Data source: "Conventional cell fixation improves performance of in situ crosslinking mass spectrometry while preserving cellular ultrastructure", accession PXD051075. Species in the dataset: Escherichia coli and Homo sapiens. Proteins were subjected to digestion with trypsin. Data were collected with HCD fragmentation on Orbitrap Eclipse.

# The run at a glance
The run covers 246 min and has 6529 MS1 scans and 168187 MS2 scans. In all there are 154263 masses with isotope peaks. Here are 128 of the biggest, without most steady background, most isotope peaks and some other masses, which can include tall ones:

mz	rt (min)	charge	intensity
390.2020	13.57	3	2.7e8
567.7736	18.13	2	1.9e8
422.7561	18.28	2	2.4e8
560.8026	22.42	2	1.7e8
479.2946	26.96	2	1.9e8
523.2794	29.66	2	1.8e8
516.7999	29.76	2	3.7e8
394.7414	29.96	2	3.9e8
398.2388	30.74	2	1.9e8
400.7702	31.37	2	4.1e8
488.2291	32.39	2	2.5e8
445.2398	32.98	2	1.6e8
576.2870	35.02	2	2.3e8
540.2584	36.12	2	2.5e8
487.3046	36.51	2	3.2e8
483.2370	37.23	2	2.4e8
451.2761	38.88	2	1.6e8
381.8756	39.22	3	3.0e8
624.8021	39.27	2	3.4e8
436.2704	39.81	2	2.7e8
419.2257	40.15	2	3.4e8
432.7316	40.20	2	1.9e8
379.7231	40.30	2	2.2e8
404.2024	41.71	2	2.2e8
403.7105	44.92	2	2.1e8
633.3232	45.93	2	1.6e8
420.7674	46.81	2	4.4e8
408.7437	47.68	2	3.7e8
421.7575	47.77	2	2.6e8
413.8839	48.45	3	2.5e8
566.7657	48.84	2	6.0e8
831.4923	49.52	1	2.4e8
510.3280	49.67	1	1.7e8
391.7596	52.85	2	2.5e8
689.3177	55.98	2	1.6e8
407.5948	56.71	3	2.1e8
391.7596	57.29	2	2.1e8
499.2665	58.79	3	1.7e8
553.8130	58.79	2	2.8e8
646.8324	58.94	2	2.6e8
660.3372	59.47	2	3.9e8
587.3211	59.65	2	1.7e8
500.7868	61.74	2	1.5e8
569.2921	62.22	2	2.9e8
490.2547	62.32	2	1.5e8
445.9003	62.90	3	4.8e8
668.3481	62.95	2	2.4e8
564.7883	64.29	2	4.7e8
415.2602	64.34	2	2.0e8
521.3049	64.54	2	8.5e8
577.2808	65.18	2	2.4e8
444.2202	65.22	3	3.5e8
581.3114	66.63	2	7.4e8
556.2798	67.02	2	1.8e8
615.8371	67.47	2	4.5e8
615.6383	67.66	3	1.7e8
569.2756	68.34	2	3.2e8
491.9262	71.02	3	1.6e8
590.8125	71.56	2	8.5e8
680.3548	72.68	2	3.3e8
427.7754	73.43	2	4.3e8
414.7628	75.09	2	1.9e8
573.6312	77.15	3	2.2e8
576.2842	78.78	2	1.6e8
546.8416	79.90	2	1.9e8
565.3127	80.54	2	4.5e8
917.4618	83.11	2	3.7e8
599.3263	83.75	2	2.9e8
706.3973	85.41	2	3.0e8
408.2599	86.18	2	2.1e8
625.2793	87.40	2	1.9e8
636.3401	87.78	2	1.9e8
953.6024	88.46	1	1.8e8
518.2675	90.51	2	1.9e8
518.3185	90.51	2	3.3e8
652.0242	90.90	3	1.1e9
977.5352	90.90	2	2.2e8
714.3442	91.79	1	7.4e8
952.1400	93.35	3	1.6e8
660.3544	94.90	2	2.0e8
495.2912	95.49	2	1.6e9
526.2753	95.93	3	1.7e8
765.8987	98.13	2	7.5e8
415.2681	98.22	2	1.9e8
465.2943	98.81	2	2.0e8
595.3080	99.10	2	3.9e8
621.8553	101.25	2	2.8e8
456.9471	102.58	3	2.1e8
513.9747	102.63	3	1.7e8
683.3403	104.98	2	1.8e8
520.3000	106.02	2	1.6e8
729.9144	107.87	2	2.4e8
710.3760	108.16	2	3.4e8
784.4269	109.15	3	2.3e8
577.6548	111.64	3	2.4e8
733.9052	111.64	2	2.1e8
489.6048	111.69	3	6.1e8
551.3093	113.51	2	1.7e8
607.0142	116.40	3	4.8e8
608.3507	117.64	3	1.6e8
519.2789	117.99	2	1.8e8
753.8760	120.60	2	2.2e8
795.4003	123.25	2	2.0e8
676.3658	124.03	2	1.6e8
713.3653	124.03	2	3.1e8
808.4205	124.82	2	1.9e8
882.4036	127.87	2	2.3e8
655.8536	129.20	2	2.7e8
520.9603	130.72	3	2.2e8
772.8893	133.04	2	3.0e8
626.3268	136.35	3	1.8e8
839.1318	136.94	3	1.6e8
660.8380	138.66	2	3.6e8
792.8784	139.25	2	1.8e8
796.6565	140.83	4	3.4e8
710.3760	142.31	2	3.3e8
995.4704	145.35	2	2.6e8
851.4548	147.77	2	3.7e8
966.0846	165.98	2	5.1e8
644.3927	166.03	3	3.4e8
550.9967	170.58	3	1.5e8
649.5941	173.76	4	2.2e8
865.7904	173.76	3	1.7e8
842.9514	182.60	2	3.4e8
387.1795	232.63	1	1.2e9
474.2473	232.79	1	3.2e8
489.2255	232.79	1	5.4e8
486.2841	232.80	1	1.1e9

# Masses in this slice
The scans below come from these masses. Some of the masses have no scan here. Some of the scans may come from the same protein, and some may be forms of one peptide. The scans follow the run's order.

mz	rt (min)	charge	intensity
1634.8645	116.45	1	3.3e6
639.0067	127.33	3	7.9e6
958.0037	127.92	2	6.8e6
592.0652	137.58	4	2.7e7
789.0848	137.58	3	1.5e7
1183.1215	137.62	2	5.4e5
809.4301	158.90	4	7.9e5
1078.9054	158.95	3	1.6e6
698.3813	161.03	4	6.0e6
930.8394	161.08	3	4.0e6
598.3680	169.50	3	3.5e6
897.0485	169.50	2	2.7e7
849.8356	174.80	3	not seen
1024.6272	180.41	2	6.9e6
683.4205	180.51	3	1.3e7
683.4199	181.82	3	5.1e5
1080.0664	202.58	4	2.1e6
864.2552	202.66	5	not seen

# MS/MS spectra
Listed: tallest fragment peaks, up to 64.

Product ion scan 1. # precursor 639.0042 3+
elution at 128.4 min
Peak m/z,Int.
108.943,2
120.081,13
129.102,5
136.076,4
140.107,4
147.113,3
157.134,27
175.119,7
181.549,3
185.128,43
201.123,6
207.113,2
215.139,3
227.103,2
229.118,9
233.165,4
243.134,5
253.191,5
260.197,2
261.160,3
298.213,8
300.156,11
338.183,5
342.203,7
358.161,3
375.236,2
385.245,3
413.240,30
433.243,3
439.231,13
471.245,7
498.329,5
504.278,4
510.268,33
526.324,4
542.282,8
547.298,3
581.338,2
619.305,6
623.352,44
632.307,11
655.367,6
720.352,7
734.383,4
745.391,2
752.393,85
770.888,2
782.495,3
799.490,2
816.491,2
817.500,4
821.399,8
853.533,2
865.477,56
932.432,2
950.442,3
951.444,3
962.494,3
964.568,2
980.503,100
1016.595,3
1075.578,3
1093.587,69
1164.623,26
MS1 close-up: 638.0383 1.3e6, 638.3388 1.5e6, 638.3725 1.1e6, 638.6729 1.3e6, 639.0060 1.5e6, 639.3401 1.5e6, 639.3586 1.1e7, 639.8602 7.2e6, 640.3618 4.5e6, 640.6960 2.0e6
What each peak is: y1 +K at 147.11, y2 +L at 260.20, y5 +PDC(cam) at 632.31, y6 +L at 745.39, y1-H2O at 129.10, Y immonium at 136.08
Leading candidate: AAVK(prop)GYLGPEQLPDC(cam)LK (0.30)

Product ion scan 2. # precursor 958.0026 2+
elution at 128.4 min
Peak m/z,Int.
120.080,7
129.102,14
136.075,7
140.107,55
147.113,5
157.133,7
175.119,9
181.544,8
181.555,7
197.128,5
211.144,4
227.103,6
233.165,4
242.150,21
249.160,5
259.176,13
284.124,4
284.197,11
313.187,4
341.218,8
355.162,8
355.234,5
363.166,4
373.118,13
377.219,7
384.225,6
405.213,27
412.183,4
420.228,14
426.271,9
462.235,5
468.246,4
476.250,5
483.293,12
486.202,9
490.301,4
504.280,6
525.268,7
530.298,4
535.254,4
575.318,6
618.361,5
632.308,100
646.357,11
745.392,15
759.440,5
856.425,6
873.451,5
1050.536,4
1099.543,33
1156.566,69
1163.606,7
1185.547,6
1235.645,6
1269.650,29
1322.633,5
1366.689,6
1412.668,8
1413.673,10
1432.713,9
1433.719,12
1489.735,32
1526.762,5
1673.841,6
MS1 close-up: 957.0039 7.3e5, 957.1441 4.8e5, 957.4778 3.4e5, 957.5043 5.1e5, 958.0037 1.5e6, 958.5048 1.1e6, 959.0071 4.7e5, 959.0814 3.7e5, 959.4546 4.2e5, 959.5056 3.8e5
What each peak is: y1 +K at 147.11, y3 +C(cam)L at 420.23, y4 +D at 535.25, y5 +P at 632.31, y6 +L at 745.39, y7 +Q at 873.45, y9 +PE at 1099.54, y10 +G at 1156.57, y11 +L at 1269.65, y12 +Y at 1432.71, y13 +G at 1489.74, b3 +AAV at 242.15, b4 +K(prop) at 426.27, b5 +G at 483.29, b6 +Y at 646.36, b7 +L at 759.44, y1-H2O at 129.10, y7-NH3 at 856.43, a6 at 618.36, internal-LP at 211.14, internal-PE at 227.10, internal-GPE at 284.12, internal-VK(prop) at 284.20, internal-VK(prop)G at 341.22, internal-PEQ at 355.16, internal-AVK(prop) at 355.23, internal-PDC(cam) at 373.12, internal-K(prop)GY at 405.21, internal-GPEQ at 412.18, internal-PEQL at 468.25, internal-LPDC(cam) at 486.20, internal-VK(prop)GY at 504.28, Y immonium at 136.08, y12 iso1 at 1433.72
Leading candidate: AAVK(prop)GYLGPEQLPDC(cam)LK (0.90)

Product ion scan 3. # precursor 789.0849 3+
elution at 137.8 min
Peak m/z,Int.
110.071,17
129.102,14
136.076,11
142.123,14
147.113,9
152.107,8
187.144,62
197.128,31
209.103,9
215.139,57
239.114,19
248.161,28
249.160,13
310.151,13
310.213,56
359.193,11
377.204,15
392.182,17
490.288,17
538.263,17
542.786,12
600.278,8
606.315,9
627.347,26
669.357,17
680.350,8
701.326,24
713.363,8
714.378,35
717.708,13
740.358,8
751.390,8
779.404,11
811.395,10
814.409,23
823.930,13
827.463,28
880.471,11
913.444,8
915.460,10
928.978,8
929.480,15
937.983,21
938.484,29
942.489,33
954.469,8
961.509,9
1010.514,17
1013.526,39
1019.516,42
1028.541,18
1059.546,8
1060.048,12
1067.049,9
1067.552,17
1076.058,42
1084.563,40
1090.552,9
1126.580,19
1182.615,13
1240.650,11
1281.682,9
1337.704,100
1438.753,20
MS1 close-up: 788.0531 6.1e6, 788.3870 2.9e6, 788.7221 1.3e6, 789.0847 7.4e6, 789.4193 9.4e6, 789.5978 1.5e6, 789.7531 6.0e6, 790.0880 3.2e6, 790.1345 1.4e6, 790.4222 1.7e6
What each peak is: y1 +K at 147.11, y2 +T at 248.16, y3 +E at 377.20, y4 +I at 490.29, y5 +H at 627.35, y6 +S at 714.38, y7 +L at 827.46, y8 +D at 942.49, y9 +A at 1013.53, y10 +A at 1084.56, y10(2+) at 542.79, y12 +GV at 1240.65, y13 +P at 1337.70, y13(2+) at 669.36, y14 +T at 1438.75, y16(2+) +AH at 823.93, y17(2+) +I at 880.47, y18(2+) +D at 937.98, y19(2+) +Y at 1019.52, y20(2+) +L at 1076.06, y20(3+) at 717.71, y21(2+) +T at 1126.58, y21(3+) at 751.39, b2 +LT at 215.14, b5 +LYD at 606.32, b9 at 1028.54, b11 +PG at 1182.62, b12 +V at 1281.68, b18(2+) at 938.48, b20(2+) +IE at 1059.55, y1-H2O at 129.10, y3-H2O at 359.19, y15-H2O(2+) at 779.40, y18-H2O(2+) at 928.98, y20-H2O(2+) at 1067.05, b2-H2O at 197.13, b3-H2O at 310.21, b18-H2O(2+) at 929.48, a2 at 187.14, internal-AH at 209.10, internal-HT at 239.11, internal-AHT at 310.15, internal-LYD at 392.18, H immonium at 110.07, Y immonium at 136.08, b20(2+) iso1 at 1060.05, y20-H2O(2+) iso1 at 1067.55
Leading candidate: LTLYDIAHTPGVAADLSHIETK (0.99)

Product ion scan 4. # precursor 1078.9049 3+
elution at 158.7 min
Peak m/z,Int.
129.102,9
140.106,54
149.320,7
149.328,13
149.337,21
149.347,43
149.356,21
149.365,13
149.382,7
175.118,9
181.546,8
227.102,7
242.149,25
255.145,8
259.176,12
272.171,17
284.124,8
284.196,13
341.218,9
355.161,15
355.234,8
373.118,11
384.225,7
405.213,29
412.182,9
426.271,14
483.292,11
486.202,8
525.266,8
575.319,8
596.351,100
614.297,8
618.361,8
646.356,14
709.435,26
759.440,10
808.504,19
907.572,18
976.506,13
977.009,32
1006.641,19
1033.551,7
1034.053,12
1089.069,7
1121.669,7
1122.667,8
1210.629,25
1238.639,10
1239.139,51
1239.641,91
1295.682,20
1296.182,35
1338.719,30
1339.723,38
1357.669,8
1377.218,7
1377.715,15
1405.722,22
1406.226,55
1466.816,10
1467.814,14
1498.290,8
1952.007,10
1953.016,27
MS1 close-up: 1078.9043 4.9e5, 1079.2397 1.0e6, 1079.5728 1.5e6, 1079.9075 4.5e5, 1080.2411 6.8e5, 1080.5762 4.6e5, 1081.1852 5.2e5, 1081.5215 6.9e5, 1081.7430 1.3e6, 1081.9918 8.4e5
Against scan 2, the neutral mass is about 1319.70 Da heavier. Shared peaks include scan 2's b3, b4, b5, b6 and b7. Moved by the same mass: that scan's y1 to 1466.82 (y14 here), y5 to 1952.01 (y18 here).
What each peak is: y1 +R at 175.12, y2 +P at 272.17, y6 at 596.35, y7 +I at 709.44, y8 +V at 808.50, y9 +V at 907.57, y10 +V at 1006.64, y11 +D at 1121.67, y13 +GC(cam) at 1338.72, y14 +K at 1466.82, y18 at 1952.01, y18(2+) at 976.51, y23(2+) at 1238.64, b3 +AAV at 242.15, b4 +K(prop) at 426.27, b5 +G at 483.29, b6 +Y at 646.36, b7 +L at 759.44, y2-NH3 at 255.15, a6 at 618.36, internal-GPE at 284.12, internal-VK(prop)G at 341.22, internal-PEQ at 355.16, internal-AVK(prop) at 355.23, internal-PDC(cam) at 373.12, internal-K(prop)GY at 405.21, internal-GPEQ at 412.18, internal-LPDC(cam) at 486.20, internal-PDC(cam)LK at 614.30, y11 iso1 at 1122.67, y13 iso1 at 1339.72, y14 iso1 at 1467.81
Leading candidate: AAVK(prop)GYLGPEQLPDC(cam)LKGC(cam)DVVVIPAGVPR (0.90)

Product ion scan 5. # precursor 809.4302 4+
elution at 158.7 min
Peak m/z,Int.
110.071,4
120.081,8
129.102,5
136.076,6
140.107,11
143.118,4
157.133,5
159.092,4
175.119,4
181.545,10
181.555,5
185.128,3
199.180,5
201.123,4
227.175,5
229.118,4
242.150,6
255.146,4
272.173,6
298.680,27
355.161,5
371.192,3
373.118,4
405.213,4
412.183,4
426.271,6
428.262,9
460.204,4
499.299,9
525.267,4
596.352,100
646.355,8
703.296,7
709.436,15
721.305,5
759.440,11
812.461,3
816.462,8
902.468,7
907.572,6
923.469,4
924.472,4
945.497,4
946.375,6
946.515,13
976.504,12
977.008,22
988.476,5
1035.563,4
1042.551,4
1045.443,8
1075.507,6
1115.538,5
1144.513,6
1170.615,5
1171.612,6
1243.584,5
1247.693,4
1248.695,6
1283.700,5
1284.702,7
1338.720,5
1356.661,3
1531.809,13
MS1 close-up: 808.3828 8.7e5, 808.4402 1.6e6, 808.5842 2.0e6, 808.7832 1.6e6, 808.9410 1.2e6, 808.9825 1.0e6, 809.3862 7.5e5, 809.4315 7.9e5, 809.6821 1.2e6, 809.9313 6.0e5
Same neutral mass as scan 4, at another charge and at about the same time. The peaks in common include that scan's b7, y1, y2, y6, y7, y9, y13 and y18(2+).
What each peak is: y1 +R at 175.12, y2 +P at 272.17, y4 +GV at 428.26, y5 +A at 499.30, y6 +P at 596.35, y6(2+) at 298.68, y7 +I at 709.44, y9 +VV at 907.57, y13 at 1338.72, y18(2+) at 976.50, b3 +AAV at 242.15, b4 +K(prop) at 426.27, b6 +GY at 646.36, b7 +L at 759.44, b8 +G at 816.46, b10 +PE at 1042.55, b11 +Q at 1170.62, b12 +L at 1283.70, y2-NH3 at 255.15, internal-PEQ at 355.16, internal-EQL at 371.19, internal-PDC(cam) at 373.12, internal-K(prop)GY at 405.21, internal-GPEQ at 412.18, Y immonium at 136.08, y18(2+) iso1 at 977.01, b11 iso1 at 1171.61
Leading candidate: AAVK(prop)GYLGPEQLPDC(cam)LKGC(cam)DVVVIPAGVPR (0.85)

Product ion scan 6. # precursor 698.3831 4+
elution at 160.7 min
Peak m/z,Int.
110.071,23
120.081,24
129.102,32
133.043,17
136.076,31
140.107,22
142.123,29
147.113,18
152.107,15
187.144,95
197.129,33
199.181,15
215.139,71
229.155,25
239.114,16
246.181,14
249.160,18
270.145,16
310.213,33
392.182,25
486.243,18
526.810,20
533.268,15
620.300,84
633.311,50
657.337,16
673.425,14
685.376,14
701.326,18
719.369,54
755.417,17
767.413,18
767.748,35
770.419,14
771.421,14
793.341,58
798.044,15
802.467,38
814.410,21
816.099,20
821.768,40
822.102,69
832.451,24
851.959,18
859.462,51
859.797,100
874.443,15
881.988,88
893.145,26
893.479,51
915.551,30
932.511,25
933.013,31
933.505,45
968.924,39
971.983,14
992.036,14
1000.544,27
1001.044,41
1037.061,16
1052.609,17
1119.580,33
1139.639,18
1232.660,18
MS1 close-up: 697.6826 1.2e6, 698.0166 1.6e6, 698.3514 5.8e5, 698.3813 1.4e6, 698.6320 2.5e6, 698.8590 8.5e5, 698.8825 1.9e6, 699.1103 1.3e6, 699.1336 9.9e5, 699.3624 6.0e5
Against scan 3, this peptide measures about 425.27 Da heavier. Recurring here: that scan's b2 and y1. Moved by the same mass: scan 3's y2 to 673.43 (y6 here), y3 to 802.47 (y7 here), y4 to 915.55 (y8 here), y5 to 1052.61 (y9 here), y6 to 1139.64 (y10 here).
What each peak is: y1 +K at 147.11, y2 +V at 246.18, y6 at 673.43, y7 +E at 802.47, y8 +I at 915.55, y9 +H at 1052.61, y9(2+) at 526.81, y10 +S at 1139.64, y14(2+) at 755.42, y17(2+) +PGV at 881.99, y18(2+) +T at 932.51, y19(2+) +H at 1001.04, y22(3+) +DIA at 767.41, y23(3+) +Y at 821.77, y24(3+) +L at 859.46, y25(3+) +T at 893.15, b2 +LT at 215.14, y1-H2O at 129.10, y2-NH3 at 229.16, y19-H2O(2+) at 992.04, b2-H2O at 197.13, b3-H2O at 310.21, a2 at 187.14, internal-HT at 239.11, internal-LYD at 392.18, H immonium at 110.07, Y immonium at 136.08, y22(3+) iso1 at 767.75, y23(3+) iso1 at 822.10, y24(3+) iso1 at 859.80, y25(3+) iso1 at 893.48, y18(2+) iso1 at 933.01
Leading candidate: LTLYDIAHTPGVAADLSHIETK(prop)AAVK (0.80)

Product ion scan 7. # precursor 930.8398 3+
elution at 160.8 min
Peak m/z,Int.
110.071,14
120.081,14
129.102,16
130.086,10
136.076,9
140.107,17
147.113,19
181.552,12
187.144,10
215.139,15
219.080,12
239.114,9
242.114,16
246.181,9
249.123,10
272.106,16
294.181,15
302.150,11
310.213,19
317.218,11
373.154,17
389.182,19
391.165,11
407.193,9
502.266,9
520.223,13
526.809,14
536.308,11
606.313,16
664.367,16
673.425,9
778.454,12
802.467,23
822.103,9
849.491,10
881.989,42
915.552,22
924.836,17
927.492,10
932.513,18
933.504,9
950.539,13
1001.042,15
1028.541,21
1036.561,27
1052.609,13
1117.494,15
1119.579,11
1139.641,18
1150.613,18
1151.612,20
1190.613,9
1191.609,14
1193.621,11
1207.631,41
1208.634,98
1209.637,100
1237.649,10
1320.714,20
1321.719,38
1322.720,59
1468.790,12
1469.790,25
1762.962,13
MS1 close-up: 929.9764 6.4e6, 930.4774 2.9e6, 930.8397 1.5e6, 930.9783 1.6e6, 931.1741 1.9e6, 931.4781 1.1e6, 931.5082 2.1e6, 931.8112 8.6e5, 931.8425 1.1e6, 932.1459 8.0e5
Against scan 3, the neutral mass is about 425.26 Da heavier. Shared peaks include that scan's b2, b5, b9 and y1. Moved by the same mass: scan 3's y2 to 673.43 (y6 here), y3 to 802.47 (y7 here), y4 to 915.55 (y8 here), y5 to 1052.61 (y9 here), y6 to 1139.64 (y10 here).
What each peak is: y1 +K at 147.11, y2 +V at 246.18, y3 +A at 317.22, y6 +TK(prop)A at 673.43, y7 +E at 802.47, y8 +I at 915.55, y9 +H at 1052.61, y9(2+) at 526.81, y10 +S at 1139.64, y17 at 1762.96, y17(2+) at 881.99, y18(2+) +T at 932.51, y19(2+) +H at 1001.04, y20(2+) +A at 1036.56, y22(2+) +DI at 1150.61, b2 +LT at 215.14, b5 +LYD at 606.31, b8 +IAH at 927.49, b9 +T at 1028.54, b23(2+) at 1237.65, y1-H2O at 129.10, y1-NH3 at 130.09, b3-H2O at 310.21, b22-NH3(2+) at 1193.62, a2 at 187.14, parent-H2O(3+) at 924.84, internal-HT at 239.11, H immonium at 110.07, Y immonium at 136.08
Leading candidate: LTLYDIAHTPGVAADLSHIETK(prop)AAVK (0.85)

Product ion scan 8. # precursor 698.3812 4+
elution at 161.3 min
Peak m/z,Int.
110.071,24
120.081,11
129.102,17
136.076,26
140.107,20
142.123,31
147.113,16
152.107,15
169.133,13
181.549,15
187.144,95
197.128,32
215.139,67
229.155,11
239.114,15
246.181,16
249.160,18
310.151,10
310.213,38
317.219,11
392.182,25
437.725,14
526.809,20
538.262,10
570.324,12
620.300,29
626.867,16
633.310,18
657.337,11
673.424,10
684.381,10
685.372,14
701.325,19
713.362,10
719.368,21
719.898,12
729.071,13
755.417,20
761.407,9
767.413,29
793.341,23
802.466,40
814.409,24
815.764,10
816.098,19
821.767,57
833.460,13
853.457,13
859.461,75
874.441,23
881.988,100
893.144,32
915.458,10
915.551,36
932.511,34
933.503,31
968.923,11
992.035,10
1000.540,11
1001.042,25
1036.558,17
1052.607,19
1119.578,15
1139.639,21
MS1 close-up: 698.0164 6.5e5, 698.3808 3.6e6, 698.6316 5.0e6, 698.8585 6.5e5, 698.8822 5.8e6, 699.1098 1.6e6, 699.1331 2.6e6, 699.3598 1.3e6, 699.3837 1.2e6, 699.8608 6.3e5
The same neutral mass as scan 7, at another charge and at about the same time. Recurring here: scan 7's y8, y9, y9(2+), y10, y17(2+), y18(2+), y19(2+) and y20(2+).
What each peak is: y1 +K at 147.11, y2 +V at 246.18, y3 +A at 317.22, y6 +TK(prop)A at 673.42, y7 +E at 802.47, y8 +I at 915.55, y9 +H at 1052.61, y9(2+) at 526.81, y10 +S at 1139.64, y10(2+) at 570.32, y11(2+) +L at 626.87, y12(2+) +D at 684.38, y13(2+) +A at 719.90, y14(2+) +A at 755.42, y16(2+) +GV at 833.46, y17(2+) +P at 881.99, y18(2+) +T at 932.51, y19(2+) +H at 1001.04, y20(2+) +A at 1036.56, y21(3+) +I at 729.07, y22(3+) +D at 767.41, y23(3+) +Y at 821.77, y24(3+) +L at 859.46, y25(3+) +T at 893.14, b2 +LT at 215.14, y1-H2O at 129.10, y2-NH3 at 229.16, y19-H2O(2+) at 992.04, b2-H2O at 197.13, b3-H2O at 310.21, a2 at 187.14, internal-HT at 239.11, internal-AHT at 310.15, internal-LYD at 392.18, H immonium at 110.07, Y immonium at 136.08
Leading candidate: LTLYDIAHTPGVAADLSHIETK(prop)AAVK (0.85)

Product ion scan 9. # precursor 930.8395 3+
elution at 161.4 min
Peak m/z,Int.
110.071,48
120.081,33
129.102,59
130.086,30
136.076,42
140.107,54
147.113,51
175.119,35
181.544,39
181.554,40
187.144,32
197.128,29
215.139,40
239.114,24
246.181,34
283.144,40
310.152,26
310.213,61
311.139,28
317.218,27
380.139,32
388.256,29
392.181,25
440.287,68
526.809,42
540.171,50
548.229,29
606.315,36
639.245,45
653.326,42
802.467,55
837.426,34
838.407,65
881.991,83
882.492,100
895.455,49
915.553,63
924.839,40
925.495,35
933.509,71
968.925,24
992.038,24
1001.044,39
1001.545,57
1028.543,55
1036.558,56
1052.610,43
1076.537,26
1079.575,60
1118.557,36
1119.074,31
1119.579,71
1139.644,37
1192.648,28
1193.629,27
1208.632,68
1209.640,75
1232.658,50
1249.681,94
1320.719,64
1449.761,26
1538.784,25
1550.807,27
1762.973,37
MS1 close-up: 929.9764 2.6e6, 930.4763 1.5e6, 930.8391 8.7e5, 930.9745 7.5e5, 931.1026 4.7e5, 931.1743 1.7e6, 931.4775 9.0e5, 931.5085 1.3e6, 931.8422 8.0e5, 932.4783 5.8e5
The same precursor as scan 7. The peaks in common include scan 7's y8, y9, y9(2+), y10, y17, y17(2+), y19(2+) and y20(2+).
What each peak is: y1 +K at 147.11, y2 +V at 246.18, y3 +A at 317.22, y4 +A at 388.26, y7 +ETK(prop) at 802.47, y8 +I at 915.55, y9 +H at 1052.61, y9(2+) at 526.81, y10 +S at 1139.64, y17 at 1762.97, y17(2+) at 881.99, y19(2+) +HT at 1001.04, y20(2+) +A at 1036.56, b2 +LT at 215.14, b5 +LYD at 606.32, b9 at 1028.54, b15 at 1538.78, y1-H2O at 129.10, y1-NH3 at 130.09, y19-H2O(2+) at 992.04, b2-H2O at 197.13, b3-H2O at 310.21, b22-NH3(2+) at 1193.63, a2 at 187.14, parent-H2O(3+) at 924.84, internal-AHT at 310.15, internal-LYD at 392.18, H immonium at 110.07, Y immonium at 136.08, y17(2+) iso1 at 882.49, y19(2+) iso1 at 1001.55
Leading candidate: LTLYDIAHTPGVAADLSHIETK(prop)AAVK (0.85)

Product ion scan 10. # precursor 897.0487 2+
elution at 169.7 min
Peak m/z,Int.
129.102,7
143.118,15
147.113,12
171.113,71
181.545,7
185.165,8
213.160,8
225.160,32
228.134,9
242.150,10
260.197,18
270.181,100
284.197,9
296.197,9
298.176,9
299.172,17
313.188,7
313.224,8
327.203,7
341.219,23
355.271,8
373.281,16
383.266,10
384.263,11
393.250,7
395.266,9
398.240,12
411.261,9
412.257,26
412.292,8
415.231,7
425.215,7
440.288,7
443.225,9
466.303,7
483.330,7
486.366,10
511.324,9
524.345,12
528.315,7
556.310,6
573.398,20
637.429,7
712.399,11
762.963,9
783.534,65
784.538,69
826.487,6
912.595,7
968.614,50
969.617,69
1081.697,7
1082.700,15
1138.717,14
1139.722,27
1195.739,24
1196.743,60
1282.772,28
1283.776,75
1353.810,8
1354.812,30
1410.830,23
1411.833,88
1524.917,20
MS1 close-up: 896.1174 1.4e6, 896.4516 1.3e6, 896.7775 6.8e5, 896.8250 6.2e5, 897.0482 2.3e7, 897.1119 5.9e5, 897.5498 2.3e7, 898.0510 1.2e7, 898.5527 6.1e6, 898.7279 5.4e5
What each peak is: y1 +K at 147.11, y2 +L at 260.20, y3 +L at 373.28, y4 +L at 486.37, y5 +S at 573.40, y7 +PL at 783.53, y9 +GQ at 968.61, y10 +I at 1081.70, y11 +G at 1138.72, y12 +G at 1195.74, y13 +S at 1282.77, y14 +A at 1353.81, y15 +G at 1410.83, b2 +VA at 171.11, b3 +V at 270.18, b4 +L at 383.27, b5 +G at 440.29, b6 +A at 511.32, b9 +SGG at 712.40, y1-H2O at 129.10, y3-H2O at 355.27, a2 at 143.12, a5 at 412.29, a6 at 483.33, internal-GGI at 228.13, internal-LGA at 242.15, internal-AVL at 284.20, internal-PLS at 298.18, internal-IGQ at 299.17, internal-AVLG at 341.22, internal-PLSL at 411.26, internal-PLSLL at 524.35, internal-PLSLLL at 637.43
Leading candidate: VAVLGASGGIGQPLSLLLK (0.99)

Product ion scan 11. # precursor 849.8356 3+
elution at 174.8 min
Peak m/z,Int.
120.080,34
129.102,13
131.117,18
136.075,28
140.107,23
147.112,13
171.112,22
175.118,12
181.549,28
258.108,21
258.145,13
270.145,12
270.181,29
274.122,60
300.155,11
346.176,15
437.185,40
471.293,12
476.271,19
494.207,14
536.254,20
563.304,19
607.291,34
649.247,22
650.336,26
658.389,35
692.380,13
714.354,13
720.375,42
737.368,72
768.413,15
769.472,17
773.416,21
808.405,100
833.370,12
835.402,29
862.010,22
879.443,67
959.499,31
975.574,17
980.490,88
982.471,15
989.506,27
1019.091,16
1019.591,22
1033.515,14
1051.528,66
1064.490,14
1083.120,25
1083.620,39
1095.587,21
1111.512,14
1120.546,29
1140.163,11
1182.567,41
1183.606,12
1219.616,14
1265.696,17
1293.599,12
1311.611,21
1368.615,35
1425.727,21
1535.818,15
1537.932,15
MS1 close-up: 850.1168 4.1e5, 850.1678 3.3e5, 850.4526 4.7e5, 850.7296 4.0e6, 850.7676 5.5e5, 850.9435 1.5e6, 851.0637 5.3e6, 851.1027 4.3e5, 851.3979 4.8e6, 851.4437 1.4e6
Relative to scan 10, this peptide measures about 754.40 Da heavier. Recurring here: that scan's b2 and b3. Moved by the same mass: scan 10's y7 to 1537.93 (y14 here).
What each peak is: y1 +R at 175.12, y6 at 658.39, y7 +N(deam) at 773.42, y14 at 1537.93, y14(2+) at 769.47, y16(2+) +GQ at 862.01, y19(2+) +GGI at 975.57, y20(2+) +S at 1019.09, y22(2+) +GA at 1083.12, b2 +VA at 171.11, b3 +V at 270.18, y20(2+) iso1 at 1019.59, y22(2+) iso1 at 1083.62
Leading candidate: VAVLGASGGIGQPLSLLLKN(deam)SPLVSR (0.90)

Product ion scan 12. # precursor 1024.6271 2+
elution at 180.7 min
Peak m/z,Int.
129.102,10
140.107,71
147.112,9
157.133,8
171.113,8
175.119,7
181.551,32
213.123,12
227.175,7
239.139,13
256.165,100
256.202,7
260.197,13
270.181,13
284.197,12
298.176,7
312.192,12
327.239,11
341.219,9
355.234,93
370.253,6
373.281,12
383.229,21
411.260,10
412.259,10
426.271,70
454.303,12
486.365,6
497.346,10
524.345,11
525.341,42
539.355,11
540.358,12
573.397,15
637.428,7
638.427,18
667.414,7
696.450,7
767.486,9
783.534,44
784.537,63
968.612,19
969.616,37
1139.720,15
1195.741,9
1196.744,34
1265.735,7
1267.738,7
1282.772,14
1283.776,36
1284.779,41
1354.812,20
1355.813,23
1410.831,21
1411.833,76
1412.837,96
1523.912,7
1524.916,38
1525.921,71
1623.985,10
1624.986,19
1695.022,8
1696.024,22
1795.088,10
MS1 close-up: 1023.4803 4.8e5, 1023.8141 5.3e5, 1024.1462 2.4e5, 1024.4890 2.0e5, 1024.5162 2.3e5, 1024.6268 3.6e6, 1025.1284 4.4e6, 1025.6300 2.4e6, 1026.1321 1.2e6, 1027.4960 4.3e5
Relative to scan 10, the neutral mass is about 255.16 Da heavier. Shared peaks include scan 10's y3, y4, y5, y7, y9, y12, y13 and y15. Moved by the same mass: scan 10's b2 to 426.27 (b4 here), b3 to 525.34 (b5 here), b4 to 638.43 (b6 here).
What each peak is: y1 +K at 147.11, y2 +L at 260.20, y3 +L at 373.28, y4 +L at 486.37, y5 +S at 573.40, y7 +PL at 783.53, y9 +GQ at 968.61, y12 +GGI at 1195.74, y13 +S at 1282.77, y15 +GA at 1410.83, y16 +L at 1523.91, b2 +AK(prop) at 256.17, b3 +V at 355.23, b4 +A at 426.27, b5 +V at 525.34, b6 +L at 638.43, y1-H2O at 129.10, b2-NH3 at 239.14, a3 at 327.24, a5 at 497.35, internal-VAV at 270.18, internal-AVL at 284.20, internal-PLS at 298.18, internal-AVLG at 341.22, internal-PLSL at 411.26, internal-K(prop)VAV at 454.30, internal-PLSLL at 524.35, internal-PLSLLL at 637.43
Leading candidate: AK(prop)VAVLGASGGIGQPLSLLLK (0.90)

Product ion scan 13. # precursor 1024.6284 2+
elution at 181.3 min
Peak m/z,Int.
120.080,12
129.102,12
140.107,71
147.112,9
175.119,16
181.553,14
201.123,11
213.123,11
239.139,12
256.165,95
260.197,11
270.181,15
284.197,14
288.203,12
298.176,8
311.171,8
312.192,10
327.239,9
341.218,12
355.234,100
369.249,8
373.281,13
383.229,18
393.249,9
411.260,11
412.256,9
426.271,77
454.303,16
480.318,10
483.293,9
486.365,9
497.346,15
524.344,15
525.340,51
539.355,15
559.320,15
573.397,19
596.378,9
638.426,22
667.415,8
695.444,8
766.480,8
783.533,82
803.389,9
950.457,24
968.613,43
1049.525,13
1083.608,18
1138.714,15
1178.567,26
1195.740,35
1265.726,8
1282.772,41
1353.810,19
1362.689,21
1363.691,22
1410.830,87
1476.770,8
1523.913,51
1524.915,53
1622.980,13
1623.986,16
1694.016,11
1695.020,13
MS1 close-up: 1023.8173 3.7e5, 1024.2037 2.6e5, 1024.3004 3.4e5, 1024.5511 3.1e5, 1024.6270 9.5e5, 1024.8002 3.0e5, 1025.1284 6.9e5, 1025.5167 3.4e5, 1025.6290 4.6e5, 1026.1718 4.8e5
The same precursor as scan 12. The peaks in common include scan 12's y4, y5, y7, y9, y12, y13, y15 and y16.
What each peak is: y1 +K at 147.11, y2 +L at 260.20, y3 +L at 373.28, y4 +L at 486.37, y5 +S at 573.40, y7 +PL at 783.53, y9 +GQ at 968.61, y11 +GI at 1138.71, y12 +G at 1195.74, y13 +S at 1282.77, y14 +A at 1353.81, y15 +G at 1410.83, y16 +L at 1523.91, y17 +V at 1622.98, y18 +A at 1694.02, b2 +AK(prop) at 256.17, b3 +V at 355.23, b4 +A at 426.27, b5 +V at 525.34, b6 +L at 638.43, b7 +G at 695.44, b8 +A at 766.48, b14 at 1265.73, y1-H2O at 129.10, b2-NH3 at 239.14, a3 at 327.24, a5 at 497.35, internal-LS at 201.12, internal-VAV at 270.18, internal-K(prop)V at 284.20, internal-PLS at 298.18, internal-AVLG at 341.22, internal-PLSL at 411.26, internal-K(prop)VAV at 454.30, internal-PLSLL at 524.34, y16 iso1 at 1524.92, y17 iso1 at 1623.99, y18 iso1 at 1695.02
Leading candidate: AK(prop)VAVLGASGGIGQPLSLLLK (0.90)

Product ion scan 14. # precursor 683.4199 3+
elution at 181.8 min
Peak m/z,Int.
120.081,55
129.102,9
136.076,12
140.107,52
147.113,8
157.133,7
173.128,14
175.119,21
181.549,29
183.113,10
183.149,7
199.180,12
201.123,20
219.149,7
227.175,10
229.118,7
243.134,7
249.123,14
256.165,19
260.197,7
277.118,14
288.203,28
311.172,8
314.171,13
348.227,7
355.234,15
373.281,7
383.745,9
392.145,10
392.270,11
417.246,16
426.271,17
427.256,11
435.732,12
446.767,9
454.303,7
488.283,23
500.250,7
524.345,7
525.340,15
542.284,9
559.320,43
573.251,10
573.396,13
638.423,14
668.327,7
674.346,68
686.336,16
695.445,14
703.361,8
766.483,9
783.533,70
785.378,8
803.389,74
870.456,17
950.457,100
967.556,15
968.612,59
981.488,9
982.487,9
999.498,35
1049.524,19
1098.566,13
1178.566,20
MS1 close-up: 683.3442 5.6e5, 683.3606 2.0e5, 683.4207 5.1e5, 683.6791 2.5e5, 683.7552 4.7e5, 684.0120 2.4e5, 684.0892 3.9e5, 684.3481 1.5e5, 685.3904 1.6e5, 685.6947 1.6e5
Same neutral mass as scan 12, in a different charge state. Shared peaks include that scan's b5, b6, y1, y2, y3, y5, y7 and y9.
What each peak is: y1 +K at 147.11, y2 +L at 260.20, y3 +L at 373.28, y5 +SL at 573.40, y7 +PL at 783.53, y7(2+) at 392.27, y9 +GQ at 968.61, b2 +AK(prop) at 256.17, b3 +V at 355.23, b4 +A at 426.27, b5 +V at 525.34, b6 +L at 638.42, b7 +G at 695.45, b7(2+) at 348.23, b8 +A at 766.48, b8(2+) at 383.75, b9(2+) +S at 427.26, b11 +GG at 967.56, y1-H2O at 129.10, b10-H2O(2+) at 446.77, internal-K(prop)VAV at 454.30, internal-PLSLL at 524.35
Leading candidate: AK(prop)VAVLGASGGIGQPLSLLLK (0.90)

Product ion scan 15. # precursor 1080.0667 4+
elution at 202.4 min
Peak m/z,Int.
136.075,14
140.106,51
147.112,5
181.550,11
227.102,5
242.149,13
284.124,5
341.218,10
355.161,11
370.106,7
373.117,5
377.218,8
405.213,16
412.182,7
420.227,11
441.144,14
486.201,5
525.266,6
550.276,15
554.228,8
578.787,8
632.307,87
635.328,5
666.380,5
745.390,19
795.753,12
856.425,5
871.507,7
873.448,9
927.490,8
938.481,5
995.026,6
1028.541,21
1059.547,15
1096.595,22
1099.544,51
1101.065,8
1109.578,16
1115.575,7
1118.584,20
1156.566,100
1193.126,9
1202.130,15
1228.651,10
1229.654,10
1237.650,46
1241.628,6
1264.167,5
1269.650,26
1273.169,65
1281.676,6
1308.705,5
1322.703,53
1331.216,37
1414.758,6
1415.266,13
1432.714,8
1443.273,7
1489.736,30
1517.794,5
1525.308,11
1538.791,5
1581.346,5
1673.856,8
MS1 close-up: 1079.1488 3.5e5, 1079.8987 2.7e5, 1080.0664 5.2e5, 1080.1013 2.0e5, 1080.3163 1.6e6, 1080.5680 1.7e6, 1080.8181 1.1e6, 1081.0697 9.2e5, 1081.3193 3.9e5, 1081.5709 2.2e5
Compared with scan 7, this peptide measures about 1526.74 Da heavier. The peaks in common include scan 7's b8, b9, b23(2+) and y1.
What each peak is: y1 +K at 147.11, y3 +C(cam)L at 420.23, y5 +PD at 632.31, y6 +L at 745.39, y7 +Q at 873.45, y9 +PE at 1099.54, y9(2+) at 550.28, y10 +G at 1156.57, y10(2+) at 578.79, y11 +L at 1269.65, y11(2+) at 635.33, y12 +Y at 1432.71, y13 +G at 1489.74, y14 +K(prop) at 1673.86, b8 at 927.49, b9 +T at 1028.54, b12 +PGV at 1281.68, b15 +AAD at 1538.79, b18(2+) +LSH at 938.48, b19(2+) +I at 995.03, b20(2+) +E at 1059.55, b22(2+) +TK(prop) at 1202.13, b23(2+) +A at 1237.65, b24(2+) +A at 1273.17, b25(2+) +V at 1322.70, b26(2+) +K(prop) at 1414.76, b27(2+) +G at 1443.27, b29(2+) +YL at 1581.35, y7-NH3 at 856.43, b21-H2O(2+) at 1101.07, b22-H2O(2+) at 1193.13, b23-H2O(2+) at 1228.65, b24-H2O(2+) at 1264.17, internal-PE at 227.10, internal-K(prop)G at 242.15, internal-GPE at 284.12, internal-VK(prop)G at 341.22, internal-PEQ at 355.16, internal-PDC(cam) at 373.12, internal-K(prop)GY at 405.21, internal-GPEQ at 412.18, internal-LPDC(cam) at 486.20, Y immonium at 136.08, b26(2+) iso1 at 1415.27
Leading candidate: LTLYDIAHTPGVAADLSHIETK(prop)AAVK(prop)GYLGPEQLPDC(cam)LK (0.90)

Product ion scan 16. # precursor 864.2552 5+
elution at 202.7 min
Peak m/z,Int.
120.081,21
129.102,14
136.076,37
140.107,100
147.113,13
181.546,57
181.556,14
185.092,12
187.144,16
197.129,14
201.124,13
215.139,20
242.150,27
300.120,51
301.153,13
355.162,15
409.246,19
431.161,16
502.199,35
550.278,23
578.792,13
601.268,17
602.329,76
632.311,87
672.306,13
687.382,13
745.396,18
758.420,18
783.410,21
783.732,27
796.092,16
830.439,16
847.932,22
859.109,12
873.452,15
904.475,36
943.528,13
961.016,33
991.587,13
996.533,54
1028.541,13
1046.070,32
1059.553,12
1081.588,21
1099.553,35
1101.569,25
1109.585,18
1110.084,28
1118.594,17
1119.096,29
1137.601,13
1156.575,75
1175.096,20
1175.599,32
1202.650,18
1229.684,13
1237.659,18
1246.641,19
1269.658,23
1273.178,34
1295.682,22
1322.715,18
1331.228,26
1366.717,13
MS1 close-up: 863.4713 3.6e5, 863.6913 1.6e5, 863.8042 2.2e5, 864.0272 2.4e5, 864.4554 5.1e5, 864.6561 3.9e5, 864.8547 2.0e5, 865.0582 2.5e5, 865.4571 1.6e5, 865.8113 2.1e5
What each peak is: y1 +K at 147.11, y5 at 632.31, y6 +L at 745.40, y7 +Q at 873.45, y9 +PE at 1099.55, y9(2+) at 550.28, y10 +G at 1156.58, y10(2+) at 578.79, y11 +L at 1269.66, b2 +LT at 215.14, b9 at 1028.54, b20(2+) at 1059.55, b21(2+) +T at 1110.08, b23(2+) +K(prop)A at 1237.66, b24(2+) +A at 1273.18, b25(2+) +V at 1322.72, b26(3+) +K(prop) at 943.53, y1-H2O at 129.10, b2-H2O at 197.13, a2 at 187.14, internal-VAA at 242.15, internal-PEQ at 355.16, Y immonium at 136.08
Leading candidate: LTLYDIAHTPGVAADLSHIETK(prop)AAVK(prop)GYLGPEQLPDC(cam)LK (0.40)

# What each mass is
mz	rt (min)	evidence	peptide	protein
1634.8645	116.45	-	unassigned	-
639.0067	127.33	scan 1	AAVK(prop)GYLGPEQLPDC(cam)LK (only a guess)	MDH2, if the peptide is right
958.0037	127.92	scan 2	AAVK(prop)GYLGPEQLPDC(cam)LK	MDH2
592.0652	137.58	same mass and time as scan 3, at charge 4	LTLYDIAHTPGVAADLSHIETK	MDH2
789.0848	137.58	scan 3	LTLYDIAHTPGVAADLSHIETK	MDH2
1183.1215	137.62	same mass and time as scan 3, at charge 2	LTLYDIAHTPGVAADLSHIETK	MDH2
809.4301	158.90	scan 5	AAVK(prop)GYLGPEQLPDC(cam)LKGC(cam)DVVVIPAGVPR	MDH2
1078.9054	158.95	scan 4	AAVK(prop)GYLGPEQLPDC(cam)LKGC(cam)DVVVIPAGVPR	MDH2
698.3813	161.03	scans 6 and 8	LTLYDIAHTPGVAADLSHIETK(prop)AAVK	MDH2
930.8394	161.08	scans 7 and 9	LTLYDIAHTPGVAADLSHIETK(prop)AAVK	MDH2
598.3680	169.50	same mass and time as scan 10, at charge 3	VAVLGASGGIGQPLSLLLK	MDH2
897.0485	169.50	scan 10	VAVLGASGGIGQPLSLLLK	MDH2
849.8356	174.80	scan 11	VAVLGASGGIGQPLSLLLKN(deam)SPLVSR	MDH2
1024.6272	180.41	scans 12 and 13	AK(prop)VAVLGASGGIGQPLSLLLK	MDH2
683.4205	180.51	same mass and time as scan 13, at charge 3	AK(prop)VAVLGASGGIGQPLSLLLK	MDH2
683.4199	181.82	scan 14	AK(prop)VAVLGASGGIGQPLSLLLK	MDH2
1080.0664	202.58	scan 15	LTLYDIAHTPGVAADLSHIETK(prop)AAVK(prop)GYLGPEQLPDC(cam)LK	MDH2
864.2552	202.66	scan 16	LTLYDIAHTPGVAADLSHIETK(prop)AAVK(prop)GYLGPEQLPDC(cam)LK (only a guess)	MDH2, if the peptide is right

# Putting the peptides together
- Scans 2, 3, 4, 5, 7, 8, 9, 10, 11, 12, 13, 14 and 15: 8 peptides of Malate dehydrogenase, mitochondrial (MDH2, P40926). These scans cover residues 25-104 of its 338 residues. Scans 1, 6 and 16 may belong here too.